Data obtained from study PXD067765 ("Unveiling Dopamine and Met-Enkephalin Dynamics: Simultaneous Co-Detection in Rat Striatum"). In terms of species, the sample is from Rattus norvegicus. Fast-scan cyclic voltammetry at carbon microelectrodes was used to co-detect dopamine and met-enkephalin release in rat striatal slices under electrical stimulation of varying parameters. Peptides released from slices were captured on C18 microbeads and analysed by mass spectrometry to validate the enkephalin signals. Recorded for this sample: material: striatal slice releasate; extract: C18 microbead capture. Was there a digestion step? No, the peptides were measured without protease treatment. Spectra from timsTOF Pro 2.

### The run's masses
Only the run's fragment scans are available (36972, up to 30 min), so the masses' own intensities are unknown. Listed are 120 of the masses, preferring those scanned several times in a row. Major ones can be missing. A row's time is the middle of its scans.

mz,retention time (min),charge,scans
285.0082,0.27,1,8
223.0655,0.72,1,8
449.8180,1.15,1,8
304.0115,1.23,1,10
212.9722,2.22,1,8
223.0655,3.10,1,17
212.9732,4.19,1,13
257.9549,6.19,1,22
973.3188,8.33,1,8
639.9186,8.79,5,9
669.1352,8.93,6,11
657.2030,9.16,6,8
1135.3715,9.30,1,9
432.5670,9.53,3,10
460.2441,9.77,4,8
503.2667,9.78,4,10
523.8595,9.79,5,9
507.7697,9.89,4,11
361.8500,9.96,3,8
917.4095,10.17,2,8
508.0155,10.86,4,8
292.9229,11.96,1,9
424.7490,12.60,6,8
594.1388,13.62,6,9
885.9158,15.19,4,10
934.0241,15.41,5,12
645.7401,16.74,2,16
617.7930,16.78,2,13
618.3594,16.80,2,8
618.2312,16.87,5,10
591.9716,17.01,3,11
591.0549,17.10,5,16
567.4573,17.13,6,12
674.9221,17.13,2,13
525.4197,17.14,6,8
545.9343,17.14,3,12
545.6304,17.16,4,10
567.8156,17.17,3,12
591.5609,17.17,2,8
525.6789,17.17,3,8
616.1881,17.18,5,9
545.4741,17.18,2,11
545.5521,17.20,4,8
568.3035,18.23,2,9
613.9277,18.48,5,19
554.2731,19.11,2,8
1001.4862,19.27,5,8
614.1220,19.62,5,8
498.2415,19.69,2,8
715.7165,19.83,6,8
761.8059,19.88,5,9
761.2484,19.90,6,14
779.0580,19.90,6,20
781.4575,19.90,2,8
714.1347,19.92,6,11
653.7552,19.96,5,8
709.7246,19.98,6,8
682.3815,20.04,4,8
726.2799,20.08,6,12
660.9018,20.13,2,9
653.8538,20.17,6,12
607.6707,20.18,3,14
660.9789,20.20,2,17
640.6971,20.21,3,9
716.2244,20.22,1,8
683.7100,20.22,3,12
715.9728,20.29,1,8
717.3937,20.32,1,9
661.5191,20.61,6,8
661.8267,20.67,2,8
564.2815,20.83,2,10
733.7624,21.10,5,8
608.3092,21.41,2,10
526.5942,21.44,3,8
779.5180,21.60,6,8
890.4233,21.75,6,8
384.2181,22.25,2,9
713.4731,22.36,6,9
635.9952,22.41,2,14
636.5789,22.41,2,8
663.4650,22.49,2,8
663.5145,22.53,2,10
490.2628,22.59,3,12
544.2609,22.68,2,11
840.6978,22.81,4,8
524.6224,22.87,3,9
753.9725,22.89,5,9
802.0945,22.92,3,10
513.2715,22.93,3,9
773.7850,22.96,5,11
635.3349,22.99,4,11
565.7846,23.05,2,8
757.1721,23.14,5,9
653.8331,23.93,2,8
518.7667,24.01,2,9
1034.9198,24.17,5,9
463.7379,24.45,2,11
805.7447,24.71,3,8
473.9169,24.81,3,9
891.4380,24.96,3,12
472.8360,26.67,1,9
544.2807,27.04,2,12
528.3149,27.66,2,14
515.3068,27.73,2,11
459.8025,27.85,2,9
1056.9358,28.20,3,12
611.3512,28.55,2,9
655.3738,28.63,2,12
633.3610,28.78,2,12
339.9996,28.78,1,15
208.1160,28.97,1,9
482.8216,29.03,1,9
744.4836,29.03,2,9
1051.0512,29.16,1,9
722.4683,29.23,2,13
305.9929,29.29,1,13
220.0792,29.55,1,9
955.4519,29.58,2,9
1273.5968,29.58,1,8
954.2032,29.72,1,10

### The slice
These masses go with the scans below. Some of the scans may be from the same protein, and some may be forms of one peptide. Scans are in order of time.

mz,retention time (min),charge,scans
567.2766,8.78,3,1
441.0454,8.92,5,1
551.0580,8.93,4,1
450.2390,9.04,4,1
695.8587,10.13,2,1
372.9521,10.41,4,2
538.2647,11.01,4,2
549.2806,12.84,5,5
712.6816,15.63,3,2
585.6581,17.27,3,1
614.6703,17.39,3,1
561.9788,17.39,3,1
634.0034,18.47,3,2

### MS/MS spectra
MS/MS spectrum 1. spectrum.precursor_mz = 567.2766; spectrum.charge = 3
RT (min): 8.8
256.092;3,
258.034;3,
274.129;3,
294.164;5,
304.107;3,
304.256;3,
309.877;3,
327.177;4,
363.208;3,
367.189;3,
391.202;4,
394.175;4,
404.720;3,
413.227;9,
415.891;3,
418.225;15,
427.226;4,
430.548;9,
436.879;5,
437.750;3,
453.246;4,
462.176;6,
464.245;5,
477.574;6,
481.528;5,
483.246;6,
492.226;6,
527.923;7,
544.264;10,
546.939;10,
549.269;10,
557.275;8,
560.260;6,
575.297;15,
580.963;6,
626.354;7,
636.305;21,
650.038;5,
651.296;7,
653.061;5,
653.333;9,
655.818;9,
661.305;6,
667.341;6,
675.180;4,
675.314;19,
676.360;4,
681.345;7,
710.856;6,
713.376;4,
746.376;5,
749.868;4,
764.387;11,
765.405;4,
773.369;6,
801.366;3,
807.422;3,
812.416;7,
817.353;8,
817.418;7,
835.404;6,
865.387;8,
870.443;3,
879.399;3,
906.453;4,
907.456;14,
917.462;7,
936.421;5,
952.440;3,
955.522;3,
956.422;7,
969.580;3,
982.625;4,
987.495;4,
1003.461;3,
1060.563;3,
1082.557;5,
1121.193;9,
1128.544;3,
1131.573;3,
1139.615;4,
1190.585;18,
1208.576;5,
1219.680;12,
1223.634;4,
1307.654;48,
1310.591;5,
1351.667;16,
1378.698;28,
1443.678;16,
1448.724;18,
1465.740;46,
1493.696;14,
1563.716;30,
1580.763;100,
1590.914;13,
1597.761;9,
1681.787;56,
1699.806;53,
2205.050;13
Proposed sequence: HGPVTGSKAAKDASASDT - almost certain
From: Pleckstrin and Sec7 domain containing 2 (Psd2, A0ABK0L6K1)
Identified fragments: 865.39 -> y9; 936.42 -> y10; 1208.58 -> y13; 391.20 -> b4; 549.27 -> b6; 636.31 -> b7; 764.39 -> b8; 835.40 -> b9; 418.23 -> b9 2+; 906.45 -> b10; 575.30 -> b12 2+; 1307.65 -> b14; 1378.70 -> b15; 1465.74 -> b16; 1580.76 -> b17; 304.11 -> y3-H2O; 462.18 -> y5-H2O; 1190.59 -> y13-H2O; 773.37 -> y17-NH3 2+; 274.13 -> b3-H2O; 746.38 -> b8-H2O; 817.42 -> b9-H2O; 1131.57 -> b12-H2O; 681.35 -> b15-NH3 2+; 1448.72 -> b16-NH3; 1563.72 -> b17-NH3; 363.21 -> a4; 1699.81 -> parent

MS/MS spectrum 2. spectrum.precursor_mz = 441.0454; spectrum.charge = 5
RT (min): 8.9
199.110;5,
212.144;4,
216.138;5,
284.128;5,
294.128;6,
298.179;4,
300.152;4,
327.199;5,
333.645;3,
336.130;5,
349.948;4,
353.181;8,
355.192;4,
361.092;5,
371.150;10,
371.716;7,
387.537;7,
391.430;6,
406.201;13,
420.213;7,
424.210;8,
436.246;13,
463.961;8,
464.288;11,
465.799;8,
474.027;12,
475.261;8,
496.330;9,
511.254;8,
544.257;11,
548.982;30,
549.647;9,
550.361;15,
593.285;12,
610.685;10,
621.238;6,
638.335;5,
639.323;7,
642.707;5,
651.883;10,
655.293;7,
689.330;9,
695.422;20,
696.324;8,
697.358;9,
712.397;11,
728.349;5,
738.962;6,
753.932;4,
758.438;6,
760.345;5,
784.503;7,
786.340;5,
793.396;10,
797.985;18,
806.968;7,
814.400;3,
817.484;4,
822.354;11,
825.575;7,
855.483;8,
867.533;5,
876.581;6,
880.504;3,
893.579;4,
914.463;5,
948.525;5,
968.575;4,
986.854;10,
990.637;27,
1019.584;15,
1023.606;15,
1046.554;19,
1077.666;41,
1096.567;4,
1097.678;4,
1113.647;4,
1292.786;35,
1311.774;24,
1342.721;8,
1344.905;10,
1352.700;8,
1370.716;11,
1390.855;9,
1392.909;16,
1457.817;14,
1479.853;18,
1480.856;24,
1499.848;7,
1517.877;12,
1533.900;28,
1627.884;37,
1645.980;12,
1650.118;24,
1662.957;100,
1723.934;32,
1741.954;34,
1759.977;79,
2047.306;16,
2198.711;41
Proposed sequence: SGPLSPEGSPSKSPSKKKKKF - almost certain
From: Beta-adducin (Add2, Q05764)
Identified fragments: 550.36 -> y4; 893.58 -> y7; 990.64 -> y8; 1077.67 -> y9; 1292.79 -> y11; 695.42 -> y12 2+; 463.96 -> y12 3+; 738.96 -> y13 2+; 1533.90 -> y14; 1662.96 -> y15; 1759.98 -> y16; 880.50 -> y16 2+; 355.19 -> b4; 876.58 -> y7-NH3; 758.44 -> y14-H2O 2+; 1741.95 -> y16-H2O; 424.21 -> b5-H2O; 689.33 -> b15-H2O 2+; 327.20 -> a4; 371.15 -> int(SPEG); 464.29 -> y12 3+ M+1

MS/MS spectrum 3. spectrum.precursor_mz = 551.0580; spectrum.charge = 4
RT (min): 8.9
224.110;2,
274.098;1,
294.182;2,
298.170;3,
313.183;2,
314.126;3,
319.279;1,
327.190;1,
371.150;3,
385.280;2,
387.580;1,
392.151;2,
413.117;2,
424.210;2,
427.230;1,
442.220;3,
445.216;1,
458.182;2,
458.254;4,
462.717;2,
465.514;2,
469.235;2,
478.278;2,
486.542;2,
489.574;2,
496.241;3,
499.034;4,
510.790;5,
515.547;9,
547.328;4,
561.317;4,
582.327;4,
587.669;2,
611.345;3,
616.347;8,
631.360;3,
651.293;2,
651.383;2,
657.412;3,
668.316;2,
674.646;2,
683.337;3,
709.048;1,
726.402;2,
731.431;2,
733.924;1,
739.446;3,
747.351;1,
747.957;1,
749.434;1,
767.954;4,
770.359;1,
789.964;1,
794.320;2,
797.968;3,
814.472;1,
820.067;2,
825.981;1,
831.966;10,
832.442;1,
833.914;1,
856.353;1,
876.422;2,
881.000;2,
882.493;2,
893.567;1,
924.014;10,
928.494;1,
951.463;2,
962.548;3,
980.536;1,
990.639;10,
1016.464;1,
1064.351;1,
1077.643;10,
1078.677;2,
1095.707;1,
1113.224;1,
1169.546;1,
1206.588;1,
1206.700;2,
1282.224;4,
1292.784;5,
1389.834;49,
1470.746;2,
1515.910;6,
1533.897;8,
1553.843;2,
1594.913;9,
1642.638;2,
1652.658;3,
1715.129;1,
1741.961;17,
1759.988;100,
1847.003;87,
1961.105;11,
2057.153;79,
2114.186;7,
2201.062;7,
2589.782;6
The same neutral mass as scan 2, at another charge and at about the same time. Recurring here: that scan's y7, y8, y9, y11, y14 and y16.
Proposed sequence: SGPLSPEGSPSKSPSKKKKKF - almost certain
From: Beta-adducin (Add2, Q05764)
Identified fragments: 294.18 -> y2; 893.57 -> y7; 990.64 -> y8; 1077.64 -> y9; 1292.78 -> y11; 1389.83 -> y12; 1533.90 -> y14; 831.97 -> y15 2+; 1759.99 -> y16; 1847.00 -> y17; 924.01 -> y17 2+; 616.35 -> y17 3+; 980.54 -> y18 2+; 2057.15 -> y19; 2114.19 -> y20; 442.22 -> b5; 668.32 -> b7; 1515.91 -> y14-H2O; 1741.96 -> y16-H2O; 424.21 -> b5-H2O; 274.10 -> int(EGS); 298.17 -> int(PLS); 313.18 -> int(PSK); 314.13 -> int(SPE); 371.15 -> int(SPEG)

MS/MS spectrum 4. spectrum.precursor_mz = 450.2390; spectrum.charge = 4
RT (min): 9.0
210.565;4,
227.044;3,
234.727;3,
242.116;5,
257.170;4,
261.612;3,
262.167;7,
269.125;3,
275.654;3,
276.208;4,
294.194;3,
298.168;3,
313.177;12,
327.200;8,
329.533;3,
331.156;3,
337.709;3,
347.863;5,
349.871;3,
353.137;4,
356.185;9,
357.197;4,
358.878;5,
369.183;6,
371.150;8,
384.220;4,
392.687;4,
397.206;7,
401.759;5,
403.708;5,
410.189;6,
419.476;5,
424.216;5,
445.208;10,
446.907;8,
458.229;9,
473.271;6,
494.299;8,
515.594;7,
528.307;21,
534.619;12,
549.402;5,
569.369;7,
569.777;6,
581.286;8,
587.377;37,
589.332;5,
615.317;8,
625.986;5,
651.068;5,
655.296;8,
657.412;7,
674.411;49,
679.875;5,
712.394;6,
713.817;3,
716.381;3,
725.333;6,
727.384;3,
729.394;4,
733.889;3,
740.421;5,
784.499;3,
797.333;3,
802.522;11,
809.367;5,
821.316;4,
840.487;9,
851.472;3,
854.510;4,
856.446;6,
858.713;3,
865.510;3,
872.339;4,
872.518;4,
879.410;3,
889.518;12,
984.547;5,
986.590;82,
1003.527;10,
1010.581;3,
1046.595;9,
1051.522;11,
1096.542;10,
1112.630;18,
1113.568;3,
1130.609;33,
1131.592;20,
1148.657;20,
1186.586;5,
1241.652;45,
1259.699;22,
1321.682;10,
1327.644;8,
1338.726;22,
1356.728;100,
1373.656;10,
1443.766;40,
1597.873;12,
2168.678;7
Relative to scan 2, this peptide measures about 403.26 Da lighter. Shifted by that mass, divided by the ion's charge: scan 2's y8 to 587.38 (y5 here), y9 to 674.41 (y6 here), y11 to 889.52 (y8 here), y12 3+ to 329.53 (y9 3+ here), y15 to 1259.70 (y12 here).
Proposed sequence: SGPLSPEGSPSKSPSKKK - almost certain
From: Beta-adducin (Add2, Q05764)
Identified fragments: 587.38 -> y5; 294.19 -> y5 2+; 674.41 -> y6; 337.71 -> y6 2+; 802.52 -> y7; 401.76 -> y7 2+; 889.52 -> y8; 986.59 -> y9; 329.53 -> y9 3+; 1130.61 -> y11; 1259.70 -> y12; 1356.73 -> y13; 1443.77 -> y14; 242.12 -> b3; 725.33 -> b8; 569.37 -> y5-H2O; 784.50 -> y7-H2O; 872.52 -> y8-NH3; 528.31 -> y10-H2O 2+; 1112.63 -> y11-H2O; 1241.65 -> y12-H2O; 1338.73 -> y13-H2O; 424.22 -> b5-H2O; 298.17 -> int(PLS); 371.15 -> int(SPEG); 581.29 -> int(PLSPEG)

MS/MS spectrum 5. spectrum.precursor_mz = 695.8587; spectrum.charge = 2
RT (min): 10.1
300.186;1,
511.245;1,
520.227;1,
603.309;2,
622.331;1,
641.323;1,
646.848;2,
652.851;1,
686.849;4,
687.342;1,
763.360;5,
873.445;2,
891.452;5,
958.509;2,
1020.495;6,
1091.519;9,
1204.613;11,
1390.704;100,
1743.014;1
Proposed sequence: SVIAEKSRSPSTE - almost certain
From: Beta-adducin (Add2, Q05764)
Identified fragments: 520.23 -> y5; 763.36 -> y7; 891.45 -> y8; 1020.50 -> y9; 1091.52 -> y10; 1204.61 -> y11; 300.19 -> b3; 958.51 -> b9; 622.33 -> b12 2+; 873.45 -> y8-H2O; 686.85 -> parent-H2O 2+; 687.34 -> parent-NH3 2+; 1390.70 -> parent

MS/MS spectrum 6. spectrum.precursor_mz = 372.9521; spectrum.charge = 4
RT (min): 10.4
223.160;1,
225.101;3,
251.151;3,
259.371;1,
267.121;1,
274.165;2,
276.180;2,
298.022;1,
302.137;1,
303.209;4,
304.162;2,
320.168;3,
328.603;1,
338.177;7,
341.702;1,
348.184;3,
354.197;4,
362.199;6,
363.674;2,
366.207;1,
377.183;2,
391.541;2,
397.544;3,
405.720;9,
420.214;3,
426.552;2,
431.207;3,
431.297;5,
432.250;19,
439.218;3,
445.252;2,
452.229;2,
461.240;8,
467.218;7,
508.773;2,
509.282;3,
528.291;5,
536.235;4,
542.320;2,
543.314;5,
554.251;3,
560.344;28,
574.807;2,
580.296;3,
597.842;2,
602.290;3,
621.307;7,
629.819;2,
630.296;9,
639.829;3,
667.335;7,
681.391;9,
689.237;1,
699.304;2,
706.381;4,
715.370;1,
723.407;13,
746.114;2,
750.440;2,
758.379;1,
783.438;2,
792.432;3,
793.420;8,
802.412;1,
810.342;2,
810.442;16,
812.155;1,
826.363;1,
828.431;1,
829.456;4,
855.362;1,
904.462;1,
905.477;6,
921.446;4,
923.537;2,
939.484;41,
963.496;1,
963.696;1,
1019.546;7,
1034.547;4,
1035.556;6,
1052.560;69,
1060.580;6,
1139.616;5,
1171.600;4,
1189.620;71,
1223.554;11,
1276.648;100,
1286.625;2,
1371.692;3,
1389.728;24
Proposed sequence: VLSHLESYKKRE - almost certain
From: Cytochrome c oxidase subunit 8A, mitochondrial (Cox8a, P80433)
Identified fragments: 304.16 -> y2; 432.25 -> y3; 560.34 -> y4; 723.41 -> y5; 810.44 -> y6; 405.72 -> y6 2+; 939.48 -> y7; 1052.56 -> y8; 1189.62 -> y9; 1276.65 -> y10; 1389.73 -> y11; 348.18 -> y11 4+; 543.31 -> y4-NH3; 706.38 -> y5-NH3; 792.43 -> y6-H2O; 793.42 -> y6-NH3; 461.24 -> y7-H2O 2+; 1034.55 -> y8-H2O; 1171.60 -> y9-H2O; 629.82 -> y10-H2O 2+; 251.15 -> int(HL); 320.17 -> int(LSH-H2O); 338.18 -> int(LSH); 467.22 -> int(SHLE)

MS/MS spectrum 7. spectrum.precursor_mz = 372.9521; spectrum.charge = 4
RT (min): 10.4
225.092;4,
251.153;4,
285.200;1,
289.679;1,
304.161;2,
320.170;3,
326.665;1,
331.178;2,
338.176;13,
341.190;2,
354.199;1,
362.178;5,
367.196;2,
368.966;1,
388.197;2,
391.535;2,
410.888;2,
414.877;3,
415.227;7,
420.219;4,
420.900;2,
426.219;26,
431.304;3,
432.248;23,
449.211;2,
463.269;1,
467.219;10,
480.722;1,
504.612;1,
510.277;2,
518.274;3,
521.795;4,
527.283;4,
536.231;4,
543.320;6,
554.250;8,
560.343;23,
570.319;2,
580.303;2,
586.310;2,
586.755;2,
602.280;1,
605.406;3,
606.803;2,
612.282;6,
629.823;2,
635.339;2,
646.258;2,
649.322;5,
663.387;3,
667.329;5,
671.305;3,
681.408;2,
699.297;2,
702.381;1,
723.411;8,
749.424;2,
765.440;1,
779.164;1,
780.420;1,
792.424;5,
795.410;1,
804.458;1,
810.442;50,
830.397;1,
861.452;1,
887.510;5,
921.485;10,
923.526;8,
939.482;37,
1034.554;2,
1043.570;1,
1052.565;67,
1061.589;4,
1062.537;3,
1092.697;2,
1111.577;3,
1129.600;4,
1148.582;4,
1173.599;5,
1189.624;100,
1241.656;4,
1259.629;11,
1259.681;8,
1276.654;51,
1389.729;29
Same precursor as scan 6 and at about the same time. Recurring here: that scan's y4, y5, y6, y7, y8, y9, y10 and y11.
Proposed sequence: VLSHLESYKKRE - almost certain
From: Cytochrome c oxidase subunit 8A, mitochondrial (Cox8a, P80433)
Identified fragments: 304.16 -> y2; 432.25 -> y3; 560.34 -> y4; 723.41 -> y5; 810.44 -> y6; 939.48 -> y7; 1052.57 -> y8; 1189.62 -> y9; 1276.65 -> y10; 426.22 -> y10 3+; 1389.73 -> y11; 415.23 -> y3-NH3; 543.32 -> y4-NH3; 792.42 -> y6-H2O; 921.49 -> y7-H2O; 1034.55 -> y8-H2O; 518.27 -> y8-NH3 2+; 586.31 -> y9-H2O 2+; 1259.63 -> y10-NH3; 629.82 -> y10-H2O 2+; 331.18 -> b6-H2O 2+; 225.09 -> int(SH); 251.15 -> int(HL); 285.20 -> int(KR); 320.17 -> int(LSH-H2O); 338.18 -> int(LSH); 467.22 -> int(SHLE)

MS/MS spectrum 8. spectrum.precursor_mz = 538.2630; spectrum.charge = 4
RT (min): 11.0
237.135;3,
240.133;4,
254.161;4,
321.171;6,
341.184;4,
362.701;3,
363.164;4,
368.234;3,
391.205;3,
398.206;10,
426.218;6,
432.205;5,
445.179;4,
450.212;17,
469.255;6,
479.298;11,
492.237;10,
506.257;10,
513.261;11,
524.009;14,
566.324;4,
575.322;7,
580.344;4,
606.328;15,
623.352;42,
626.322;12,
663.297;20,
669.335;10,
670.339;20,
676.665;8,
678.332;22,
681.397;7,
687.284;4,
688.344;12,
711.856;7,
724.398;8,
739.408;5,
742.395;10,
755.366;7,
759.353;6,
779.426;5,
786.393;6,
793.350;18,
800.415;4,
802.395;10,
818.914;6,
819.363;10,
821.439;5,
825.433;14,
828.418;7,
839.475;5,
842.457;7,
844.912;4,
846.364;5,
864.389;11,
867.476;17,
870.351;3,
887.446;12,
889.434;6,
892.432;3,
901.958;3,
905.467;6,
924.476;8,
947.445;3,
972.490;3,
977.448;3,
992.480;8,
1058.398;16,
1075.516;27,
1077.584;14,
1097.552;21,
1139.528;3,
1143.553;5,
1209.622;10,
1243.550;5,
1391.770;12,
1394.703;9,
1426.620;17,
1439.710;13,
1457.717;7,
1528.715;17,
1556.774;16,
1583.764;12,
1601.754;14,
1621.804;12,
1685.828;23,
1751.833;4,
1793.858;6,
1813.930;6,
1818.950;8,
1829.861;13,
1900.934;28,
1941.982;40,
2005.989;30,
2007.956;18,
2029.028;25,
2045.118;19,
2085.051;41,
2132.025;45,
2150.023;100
Proposed sequence: GSPRPKTTWM(ox)KADEVEKSS - almost certain
From: Beta-adducin (Add2, Q05764)
Identified fragments: 321.17 -> y3; 450.21 -> y4; 678.33 -> y6; 793.35 -> y7; 864.39 -> y8; 992.48 -> y9; 1139.53 -> y10; 663.30 -> y11 2+; 1426.62 -> y12; 828.42 -> y14 2+; 2005.99 -> y17; 669.34 -> y17 3+; 524.01 -> y18 4+; 398.21 -> b4; 623.35 -> b6; 724.40 -> b7; 362.70 -> b7 2+; 825.43 -> b8; 506.26 -> b9 2+; 1601.75 -> b14; 1829.86 -> b16; 432.21 -> y4-H2O; 846.36 -> y8-H2O; 755.37 -> y13-H2O 2+; 819.36 -> y14-H2O 2+; 1941.98 -> y17-CH4SO; 2029.03 -> y18-CH4SO; 606.33 -> b6-NH3; 670.34 -> b12-H2O 2+; 1583.76 -> b14-H2O; 1075.52 -> parent 2+; 2150.02 -> parent; 341.18 -> int(SPR); 479.30 -> int(PRPK); 580.34 -> int(PRPKT); 681.40 -> int(PRPKTT)

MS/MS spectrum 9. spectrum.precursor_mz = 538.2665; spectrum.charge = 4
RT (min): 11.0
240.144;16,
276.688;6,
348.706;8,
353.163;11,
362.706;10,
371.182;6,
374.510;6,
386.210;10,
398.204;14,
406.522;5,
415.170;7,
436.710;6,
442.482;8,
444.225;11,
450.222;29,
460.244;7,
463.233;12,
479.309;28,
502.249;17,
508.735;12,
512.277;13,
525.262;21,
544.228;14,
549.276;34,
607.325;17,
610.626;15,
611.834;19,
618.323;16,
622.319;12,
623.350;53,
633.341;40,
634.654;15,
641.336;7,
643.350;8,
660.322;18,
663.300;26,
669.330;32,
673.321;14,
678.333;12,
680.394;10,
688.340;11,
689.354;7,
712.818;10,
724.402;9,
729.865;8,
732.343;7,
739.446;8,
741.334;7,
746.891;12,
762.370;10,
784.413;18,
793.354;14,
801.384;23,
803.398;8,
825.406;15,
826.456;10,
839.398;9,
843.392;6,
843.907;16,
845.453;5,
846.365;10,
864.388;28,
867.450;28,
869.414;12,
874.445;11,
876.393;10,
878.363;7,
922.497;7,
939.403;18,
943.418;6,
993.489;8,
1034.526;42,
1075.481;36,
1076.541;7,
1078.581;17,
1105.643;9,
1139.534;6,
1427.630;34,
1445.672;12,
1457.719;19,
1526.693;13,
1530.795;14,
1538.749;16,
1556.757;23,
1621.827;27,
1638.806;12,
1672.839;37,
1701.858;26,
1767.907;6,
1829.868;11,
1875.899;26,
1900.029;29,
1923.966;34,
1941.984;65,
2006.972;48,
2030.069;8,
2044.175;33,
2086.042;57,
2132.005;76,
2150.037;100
Same precursor as scan 8 and at about the same time. Shared peaks include scan 8's b16, y4, y6, y7, y8, y10, y11 2+ and y17 3+.
Proposed sequence: GSPRPKTTWM(ox)KADEVEKSS - almost certain
From: Beta-adducin (Add2, Q05764)
Identified fragments: 450.22 -> y4; 549.28 -> y5; 678.33 -> y6; 793.35 -> y7; 864.39 -> y8; 1139.53 -> y10; 663.30 -> y11 2+; 669.33 -> y17 3+; 502.25 -> y17 4+; 398.20 -> b4; 623.35 -> b6; 724.40 -> b7; 362.71 -> b7 2+; 801.38 -> b14 2+; 1829.87 -> b16; 610.63 -> b16 3+; 660.32 -> y6-H2O; 846.37 -> y8-H2O; 1941.98 -> y17-CH4SO; 2150.04 -> parent

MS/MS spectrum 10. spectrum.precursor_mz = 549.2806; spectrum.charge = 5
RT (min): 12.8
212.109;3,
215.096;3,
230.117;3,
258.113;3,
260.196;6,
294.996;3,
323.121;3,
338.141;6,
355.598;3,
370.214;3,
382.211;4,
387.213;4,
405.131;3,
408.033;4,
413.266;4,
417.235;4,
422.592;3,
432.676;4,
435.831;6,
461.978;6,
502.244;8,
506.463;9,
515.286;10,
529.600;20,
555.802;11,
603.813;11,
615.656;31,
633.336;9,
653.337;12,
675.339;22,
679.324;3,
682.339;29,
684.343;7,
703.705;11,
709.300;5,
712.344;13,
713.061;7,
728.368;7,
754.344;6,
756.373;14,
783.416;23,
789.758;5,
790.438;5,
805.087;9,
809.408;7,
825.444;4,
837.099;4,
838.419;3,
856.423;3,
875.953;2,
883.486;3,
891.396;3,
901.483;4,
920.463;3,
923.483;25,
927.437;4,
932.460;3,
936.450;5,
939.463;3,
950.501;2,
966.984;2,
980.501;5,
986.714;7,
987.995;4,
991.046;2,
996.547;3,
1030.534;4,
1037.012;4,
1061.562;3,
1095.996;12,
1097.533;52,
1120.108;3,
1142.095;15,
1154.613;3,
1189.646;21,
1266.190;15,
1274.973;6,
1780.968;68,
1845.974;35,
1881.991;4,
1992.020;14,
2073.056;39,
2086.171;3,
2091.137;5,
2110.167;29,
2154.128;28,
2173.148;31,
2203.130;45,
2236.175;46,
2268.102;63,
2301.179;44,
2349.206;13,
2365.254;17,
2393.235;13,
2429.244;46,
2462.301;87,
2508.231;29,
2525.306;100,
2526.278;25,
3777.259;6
Proposed sequence: TDPQEVLDM(ox)RNKIREQNRQDIK - highly likely
From: Beta-adducin (Add2, Q05764)
Identified fragments: 260.20 -> y2; 387.21 -> y6 2+; 901.48 -> y7; 1030.53 -> y8; 615.66 -> y14 3+; 980.50 -> y15 2+; 2073.06 -> y16; 1037.01 -> y16 2+; 2301.18 -> y18; 2429.24 -> y19; 2526.28 -> y20; 783.42 -> b7; 756.37 -> y6-NH3; 883.49 -> y7-H2O; 1780.97 -> y14-CH4SO; 2154.13 -> y17-H2O; 1142.10 -> y18-H2O 2+; 2365.25 -> y19-CH4SO; 2462.30 -> y20-CH4SO; 2508.23 -> y20-H2O; 682.34 -> int(PQEVLD)

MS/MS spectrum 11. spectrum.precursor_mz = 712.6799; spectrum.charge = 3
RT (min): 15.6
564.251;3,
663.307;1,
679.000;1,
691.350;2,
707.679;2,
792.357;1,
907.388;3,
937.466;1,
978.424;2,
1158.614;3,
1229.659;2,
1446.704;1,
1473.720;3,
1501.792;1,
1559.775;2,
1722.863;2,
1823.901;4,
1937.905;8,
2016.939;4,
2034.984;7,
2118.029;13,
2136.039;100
Proposed sequence: TPNTYLRVNVADEVQRNM(ox) - almost certain
From: Beta-adducin (Add2, Q05764)
Identified fragments: 564.25 -> y4; 663.31 -> y5; 792.36 -> y6; 907.39 -> y7; 978.42 -> y8; 1446.70 -> y12; 1559.78 -> y13; 1722.86 -> y14; 1823.90 -> y15; 1937.91 -> y16; 2034.98 -> y17; 679.00 -> y17 3+; 1158.61 -> b10; 1229.66 -> b11; 1473.72 -> b13; 2016.94 -> y17-H2O; 691.35 -> parent-CH4SO 3+; 2136.04 -> parent

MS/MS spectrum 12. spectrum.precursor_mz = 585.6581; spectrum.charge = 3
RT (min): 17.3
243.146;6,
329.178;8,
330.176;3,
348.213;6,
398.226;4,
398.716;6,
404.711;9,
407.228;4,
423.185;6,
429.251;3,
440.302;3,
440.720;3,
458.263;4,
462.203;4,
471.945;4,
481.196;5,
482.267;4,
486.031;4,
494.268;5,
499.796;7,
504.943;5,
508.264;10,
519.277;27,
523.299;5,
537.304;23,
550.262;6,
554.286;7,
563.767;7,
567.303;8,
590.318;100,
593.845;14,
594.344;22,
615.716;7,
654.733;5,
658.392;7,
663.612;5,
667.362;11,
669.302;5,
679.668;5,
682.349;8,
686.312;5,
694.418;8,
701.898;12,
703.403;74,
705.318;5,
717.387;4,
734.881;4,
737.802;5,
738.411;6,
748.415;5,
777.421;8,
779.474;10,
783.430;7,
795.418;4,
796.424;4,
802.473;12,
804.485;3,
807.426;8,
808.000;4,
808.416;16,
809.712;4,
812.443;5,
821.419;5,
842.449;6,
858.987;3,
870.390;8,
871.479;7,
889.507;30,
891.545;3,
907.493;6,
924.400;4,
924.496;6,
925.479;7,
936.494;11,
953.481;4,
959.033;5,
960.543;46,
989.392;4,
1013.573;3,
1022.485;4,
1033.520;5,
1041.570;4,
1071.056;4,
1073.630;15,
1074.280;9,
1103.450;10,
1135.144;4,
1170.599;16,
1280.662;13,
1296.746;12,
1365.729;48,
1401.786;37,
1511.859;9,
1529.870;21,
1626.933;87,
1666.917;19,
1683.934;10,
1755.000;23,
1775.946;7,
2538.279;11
Proposed sequence: AGPQSQLLASVIAEKSR - almost certain
From: Beta-adducin (Add2, Q05764)
Identified fragments: 519.28 -> y4; 590.32 -> y5; 703.40 -> y6; 802.47 -> y7; 889.51 -> y8; 960.54 -> y9; 1073.63 -> y10; 537.30 -> y10 2+; 593.85 -> y11 2+; 1401.79 -> y13; 1529.87 -> y14; 1626.93 -> y15; 1683.93 -> y16; 842.45 -> y16 2+; 682.35 -> b7; 795.42 -> b8; 953.48 -> b10; 1365.73 -> b14; 871.48 -> y8-H2O; 1296.75 -> y12-H2O; 1511.86 -> y14-H2O; 1666.92 -> y16-NH3; 423.19 -> b5-H2O; 777.42 -> b8-H2O; 936.49 -> b10-NH3; 738.41 -> b15-H2O 2+; 329.18 -> int(SQL); 554.29 -> int(PQSQL); 330.18 -> int(SQL) M+1

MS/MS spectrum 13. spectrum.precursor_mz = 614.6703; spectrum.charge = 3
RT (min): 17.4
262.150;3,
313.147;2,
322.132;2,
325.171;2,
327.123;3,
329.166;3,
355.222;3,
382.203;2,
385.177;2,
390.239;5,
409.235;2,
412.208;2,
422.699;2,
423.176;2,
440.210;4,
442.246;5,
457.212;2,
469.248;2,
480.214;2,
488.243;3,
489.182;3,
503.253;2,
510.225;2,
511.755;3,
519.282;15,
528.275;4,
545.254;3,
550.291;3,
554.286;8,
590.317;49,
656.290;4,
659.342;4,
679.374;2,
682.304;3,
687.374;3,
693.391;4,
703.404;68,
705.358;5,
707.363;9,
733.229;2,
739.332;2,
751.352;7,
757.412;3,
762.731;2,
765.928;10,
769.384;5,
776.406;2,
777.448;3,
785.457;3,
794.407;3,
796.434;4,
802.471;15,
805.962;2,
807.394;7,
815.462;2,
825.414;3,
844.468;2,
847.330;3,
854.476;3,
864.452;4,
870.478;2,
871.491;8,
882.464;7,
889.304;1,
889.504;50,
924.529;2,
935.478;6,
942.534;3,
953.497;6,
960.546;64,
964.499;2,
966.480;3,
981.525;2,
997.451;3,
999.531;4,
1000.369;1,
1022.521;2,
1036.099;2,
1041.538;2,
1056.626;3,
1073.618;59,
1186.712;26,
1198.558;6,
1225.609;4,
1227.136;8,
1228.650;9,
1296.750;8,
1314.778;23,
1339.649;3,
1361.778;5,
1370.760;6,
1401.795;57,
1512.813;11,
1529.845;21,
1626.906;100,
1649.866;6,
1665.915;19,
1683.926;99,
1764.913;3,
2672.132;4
Relative to scan 12, the neutral mass is about 87.04 Da heavier. The peaks in common include that scan's y7, y8, y9, y10, y13, y14, y15 and y16. Shifted by that mass: that scan's b7 to 769.38 (b8 here), b8 to 882.46 (b9 here).
Proposed sequence: SAGPQSQLLASVIAEKSR - almost certain
From: Beta-adducin (Add2, Q05764)
Identified fragments: 262.15 -> y2; 390.24 -> y3; 519.28 -> y4; 590.32 -> y5; 703.40 -> y6; 802.47 -> y7; 889.50 -> y8; 960.55 -> y9; 1073.62 -> y10; 1186.71 -> y11; 1314.78 -> y12; 1401.80 -> y13; 1529.85 -> y14; 1626.91 -> y15; 1683.93 -> y16; 313.15 -> b4; 656.29 -> b7; 769.38 -> b8; 882.46 -> b9; 953.50 -> b10; 785.46 -> y7-NH3; 871.49 -> y8-H2O; 942.53 -> y9-H2O; 1296.75 -> y12-H2O; 1512.81 -> y14-NH3; 1665.92 -> y16-H2O; 510.23 -> b6-H2O; 751.35 -> b8-H2O; 864.45 -> b9-H2O; 935.48 -> b10-H2O; 1022.52 -> b11-H2O; 1649.87 -> b17-H2O; 854.48 -> a9; 554.29 -> int(PQSQL)

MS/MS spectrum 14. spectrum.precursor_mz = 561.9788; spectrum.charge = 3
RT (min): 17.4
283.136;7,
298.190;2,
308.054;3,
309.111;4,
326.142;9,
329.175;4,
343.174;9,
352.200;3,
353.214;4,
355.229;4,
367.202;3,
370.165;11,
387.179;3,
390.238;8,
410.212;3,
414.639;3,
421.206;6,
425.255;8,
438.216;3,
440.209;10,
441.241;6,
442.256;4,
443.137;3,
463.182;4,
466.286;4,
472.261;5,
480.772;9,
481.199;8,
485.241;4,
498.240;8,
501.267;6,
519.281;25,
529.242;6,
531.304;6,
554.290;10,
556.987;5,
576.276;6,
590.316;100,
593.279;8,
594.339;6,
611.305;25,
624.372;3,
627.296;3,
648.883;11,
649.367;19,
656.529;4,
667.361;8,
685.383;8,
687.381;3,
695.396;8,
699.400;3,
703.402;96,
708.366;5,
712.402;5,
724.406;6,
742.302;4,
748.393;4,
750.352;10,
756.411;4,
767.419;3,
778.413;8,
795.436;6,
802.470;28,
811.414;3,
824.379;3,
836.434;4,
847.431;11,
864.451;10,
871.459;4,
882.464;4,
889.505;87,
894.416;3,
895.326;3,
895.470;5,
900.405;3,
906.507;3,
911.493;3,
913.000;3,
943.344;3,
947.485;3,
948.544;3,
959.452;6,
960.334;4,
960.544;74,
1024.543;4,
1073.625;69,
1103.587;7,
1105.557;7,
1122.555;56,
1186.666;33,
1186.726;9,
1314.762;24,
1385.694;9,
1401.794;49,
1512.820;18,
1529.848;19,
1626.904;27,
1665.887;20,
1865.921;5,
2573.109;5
Against scan 12, this peptide measures about 71.04 Da lighter. Recurring here: that scan's y6, y7, y8, y9, y10, y13, y14 and y15. Moved by the same mass: scan 12's b7 to 611.31 (b6 here).
Proposed sequence: GPQSQLLASVIAEKSR - almost certain
From: Beta-adducin (Add2, Q05764)
Identified fragments: 390.24 -> y3; 519.28 -> y4; 590.32 -> y5; 703.40 -> y6; 352.20 -> y6 2+; 802.47 -> y7; 889.51 -> y8; 960.54 -> y9; 480.77 -> y9 2+; 1073.63 -> y10; 1186.73 -> y11; 1314.76 -> y12; 1401.79 -> y13; 1529.85 -> y14; 1626.90 -> y15; 283.14 -> b3; 370.17 -> b4; 498.24 -> b5; 611.31 -> b6; 724.41 -> b7; 795.44 -> b8; 882.46 -> b9; 501.27 -> y4-H2O; 685.38 -> y6-H2O; 472.26 -> y9-NH3 2+; 648.88 -> y12-H2O 2+; 649.37 -> y12-NH3 2+; 1512.82 -> y14-NH3; 756.41 -> y14-H2O 2+; 481.20 -> b5-NH3; 778.41 -> b8-NH3; 864.45 -> b9-H2O; 329.18 -> int(SQL); 355.23 -> int(QLL); 442.26 -> int(SQLL); 554.29 -> int(PQSQL); 667.36 -> int(PQSQLL)

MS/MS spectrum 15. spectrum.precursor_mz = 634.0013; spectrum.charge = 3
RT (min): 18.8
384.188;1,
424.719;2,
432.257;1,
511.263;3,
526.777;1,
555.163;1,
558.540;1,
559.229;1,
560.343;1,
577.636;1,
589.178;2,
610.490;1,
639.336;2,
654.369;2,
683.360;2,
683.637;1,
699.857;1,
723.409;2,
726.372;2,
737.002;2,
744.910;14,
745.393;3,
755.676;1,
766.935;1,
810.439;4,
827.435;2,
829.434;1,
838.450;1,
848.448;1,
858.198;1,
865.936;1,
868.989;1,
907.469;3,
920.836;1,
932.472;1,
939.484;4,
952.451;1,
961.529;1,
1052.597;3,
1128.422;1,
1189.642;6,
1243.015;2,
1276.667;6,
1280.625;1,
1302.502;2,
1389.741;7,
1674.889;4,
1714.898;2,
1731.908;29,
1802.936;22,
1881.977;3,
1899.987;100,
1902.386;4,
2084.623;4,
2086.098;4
Compared with scan 6, the neutral mass is about 411.20 Da heavier. The peaks in common include that scan's y3, y4, y5, y6, y7, y9, y10 and y11.
Proposed sequence: PAGWVLSHLESYKKRE - almost certain
From: Cytochrome c oxidase subunit 8A, mitochondrial (Cox8a, P80433)
Identified fragments: 432.26 -> y3; 560.34 -> y4; 723.41 -> y5; 810.44 -> y6; 939.48 -> y7; 1052.60 -> y8; 526.78 -> y8 2+; 1189.64 -> y9; 1276.67 -> y10; 1389.74 -> y11; 744.91 -> y12 2+; 1674.89 -> y13; 1731.91 -> y14; 1802.94 -> y15; 511.26 -> b5; 848.45 -> b8; 424.72 -> b8 2+; 961.53 -> b9; 829.43 -> y13-NH3 2+; 1714.90 -> y14-NH3; 726.37 -> b13-NH3 2+; 1899.99 -> parent

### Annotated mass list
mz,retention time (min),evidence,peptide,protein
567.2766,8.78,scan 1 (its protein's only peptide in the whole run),HGPVTGSKAAKDASASDT,Psd2 (rests on one peptide)
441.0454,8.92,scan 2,SGPLSPEGSPSKSPSKKKKKF,Add2
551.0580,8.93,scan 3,SGPLSPEGSPSKSPSKKKKKF,Add2
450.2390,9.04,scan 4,SGPLSPEGSPSKSPSKKK,Add2
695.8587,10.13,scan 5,SVIAEKSRSPSTE,Add2
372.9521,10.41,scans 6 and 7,VLSHLESYKKRE,Cox8a
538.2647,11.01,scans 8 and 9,GSPRPKTTWM(ox)KADEVEKSS,Add2
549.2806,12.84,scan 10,TDPQEVLDM(ox)RNKIREQNRQDIK,Add2
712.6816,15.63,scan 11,TPNTYLRVNVADEVQRNM(ox),Add2
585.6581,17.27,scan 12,AGPQSQLLASVIAEKSR,Add2
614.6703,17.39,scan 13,SAGPQSQLLASVIAEKSR,Add2
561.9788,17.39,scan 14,GPQSQLLASVIAEKSR,Add2
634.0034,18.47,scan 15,PAGWVLSHLESYKKRE,Cox8a

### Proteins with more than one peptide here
- Scans 2, 3, 4, 5, 8, 9, 10, 11, 12, 13 and 14: 9 peptides of Beta-adducin (Add2, Q05764). These scans cover residues 436-472, 490-534 and 688-708 of its 725 residues.
- Scans 6, 7 and 15: 2 peptides of Cytochrome c oxidase subunit 8A, mitochondrial (Cox8a, P80433). These scans cover residues 54-69 of its 69 residues.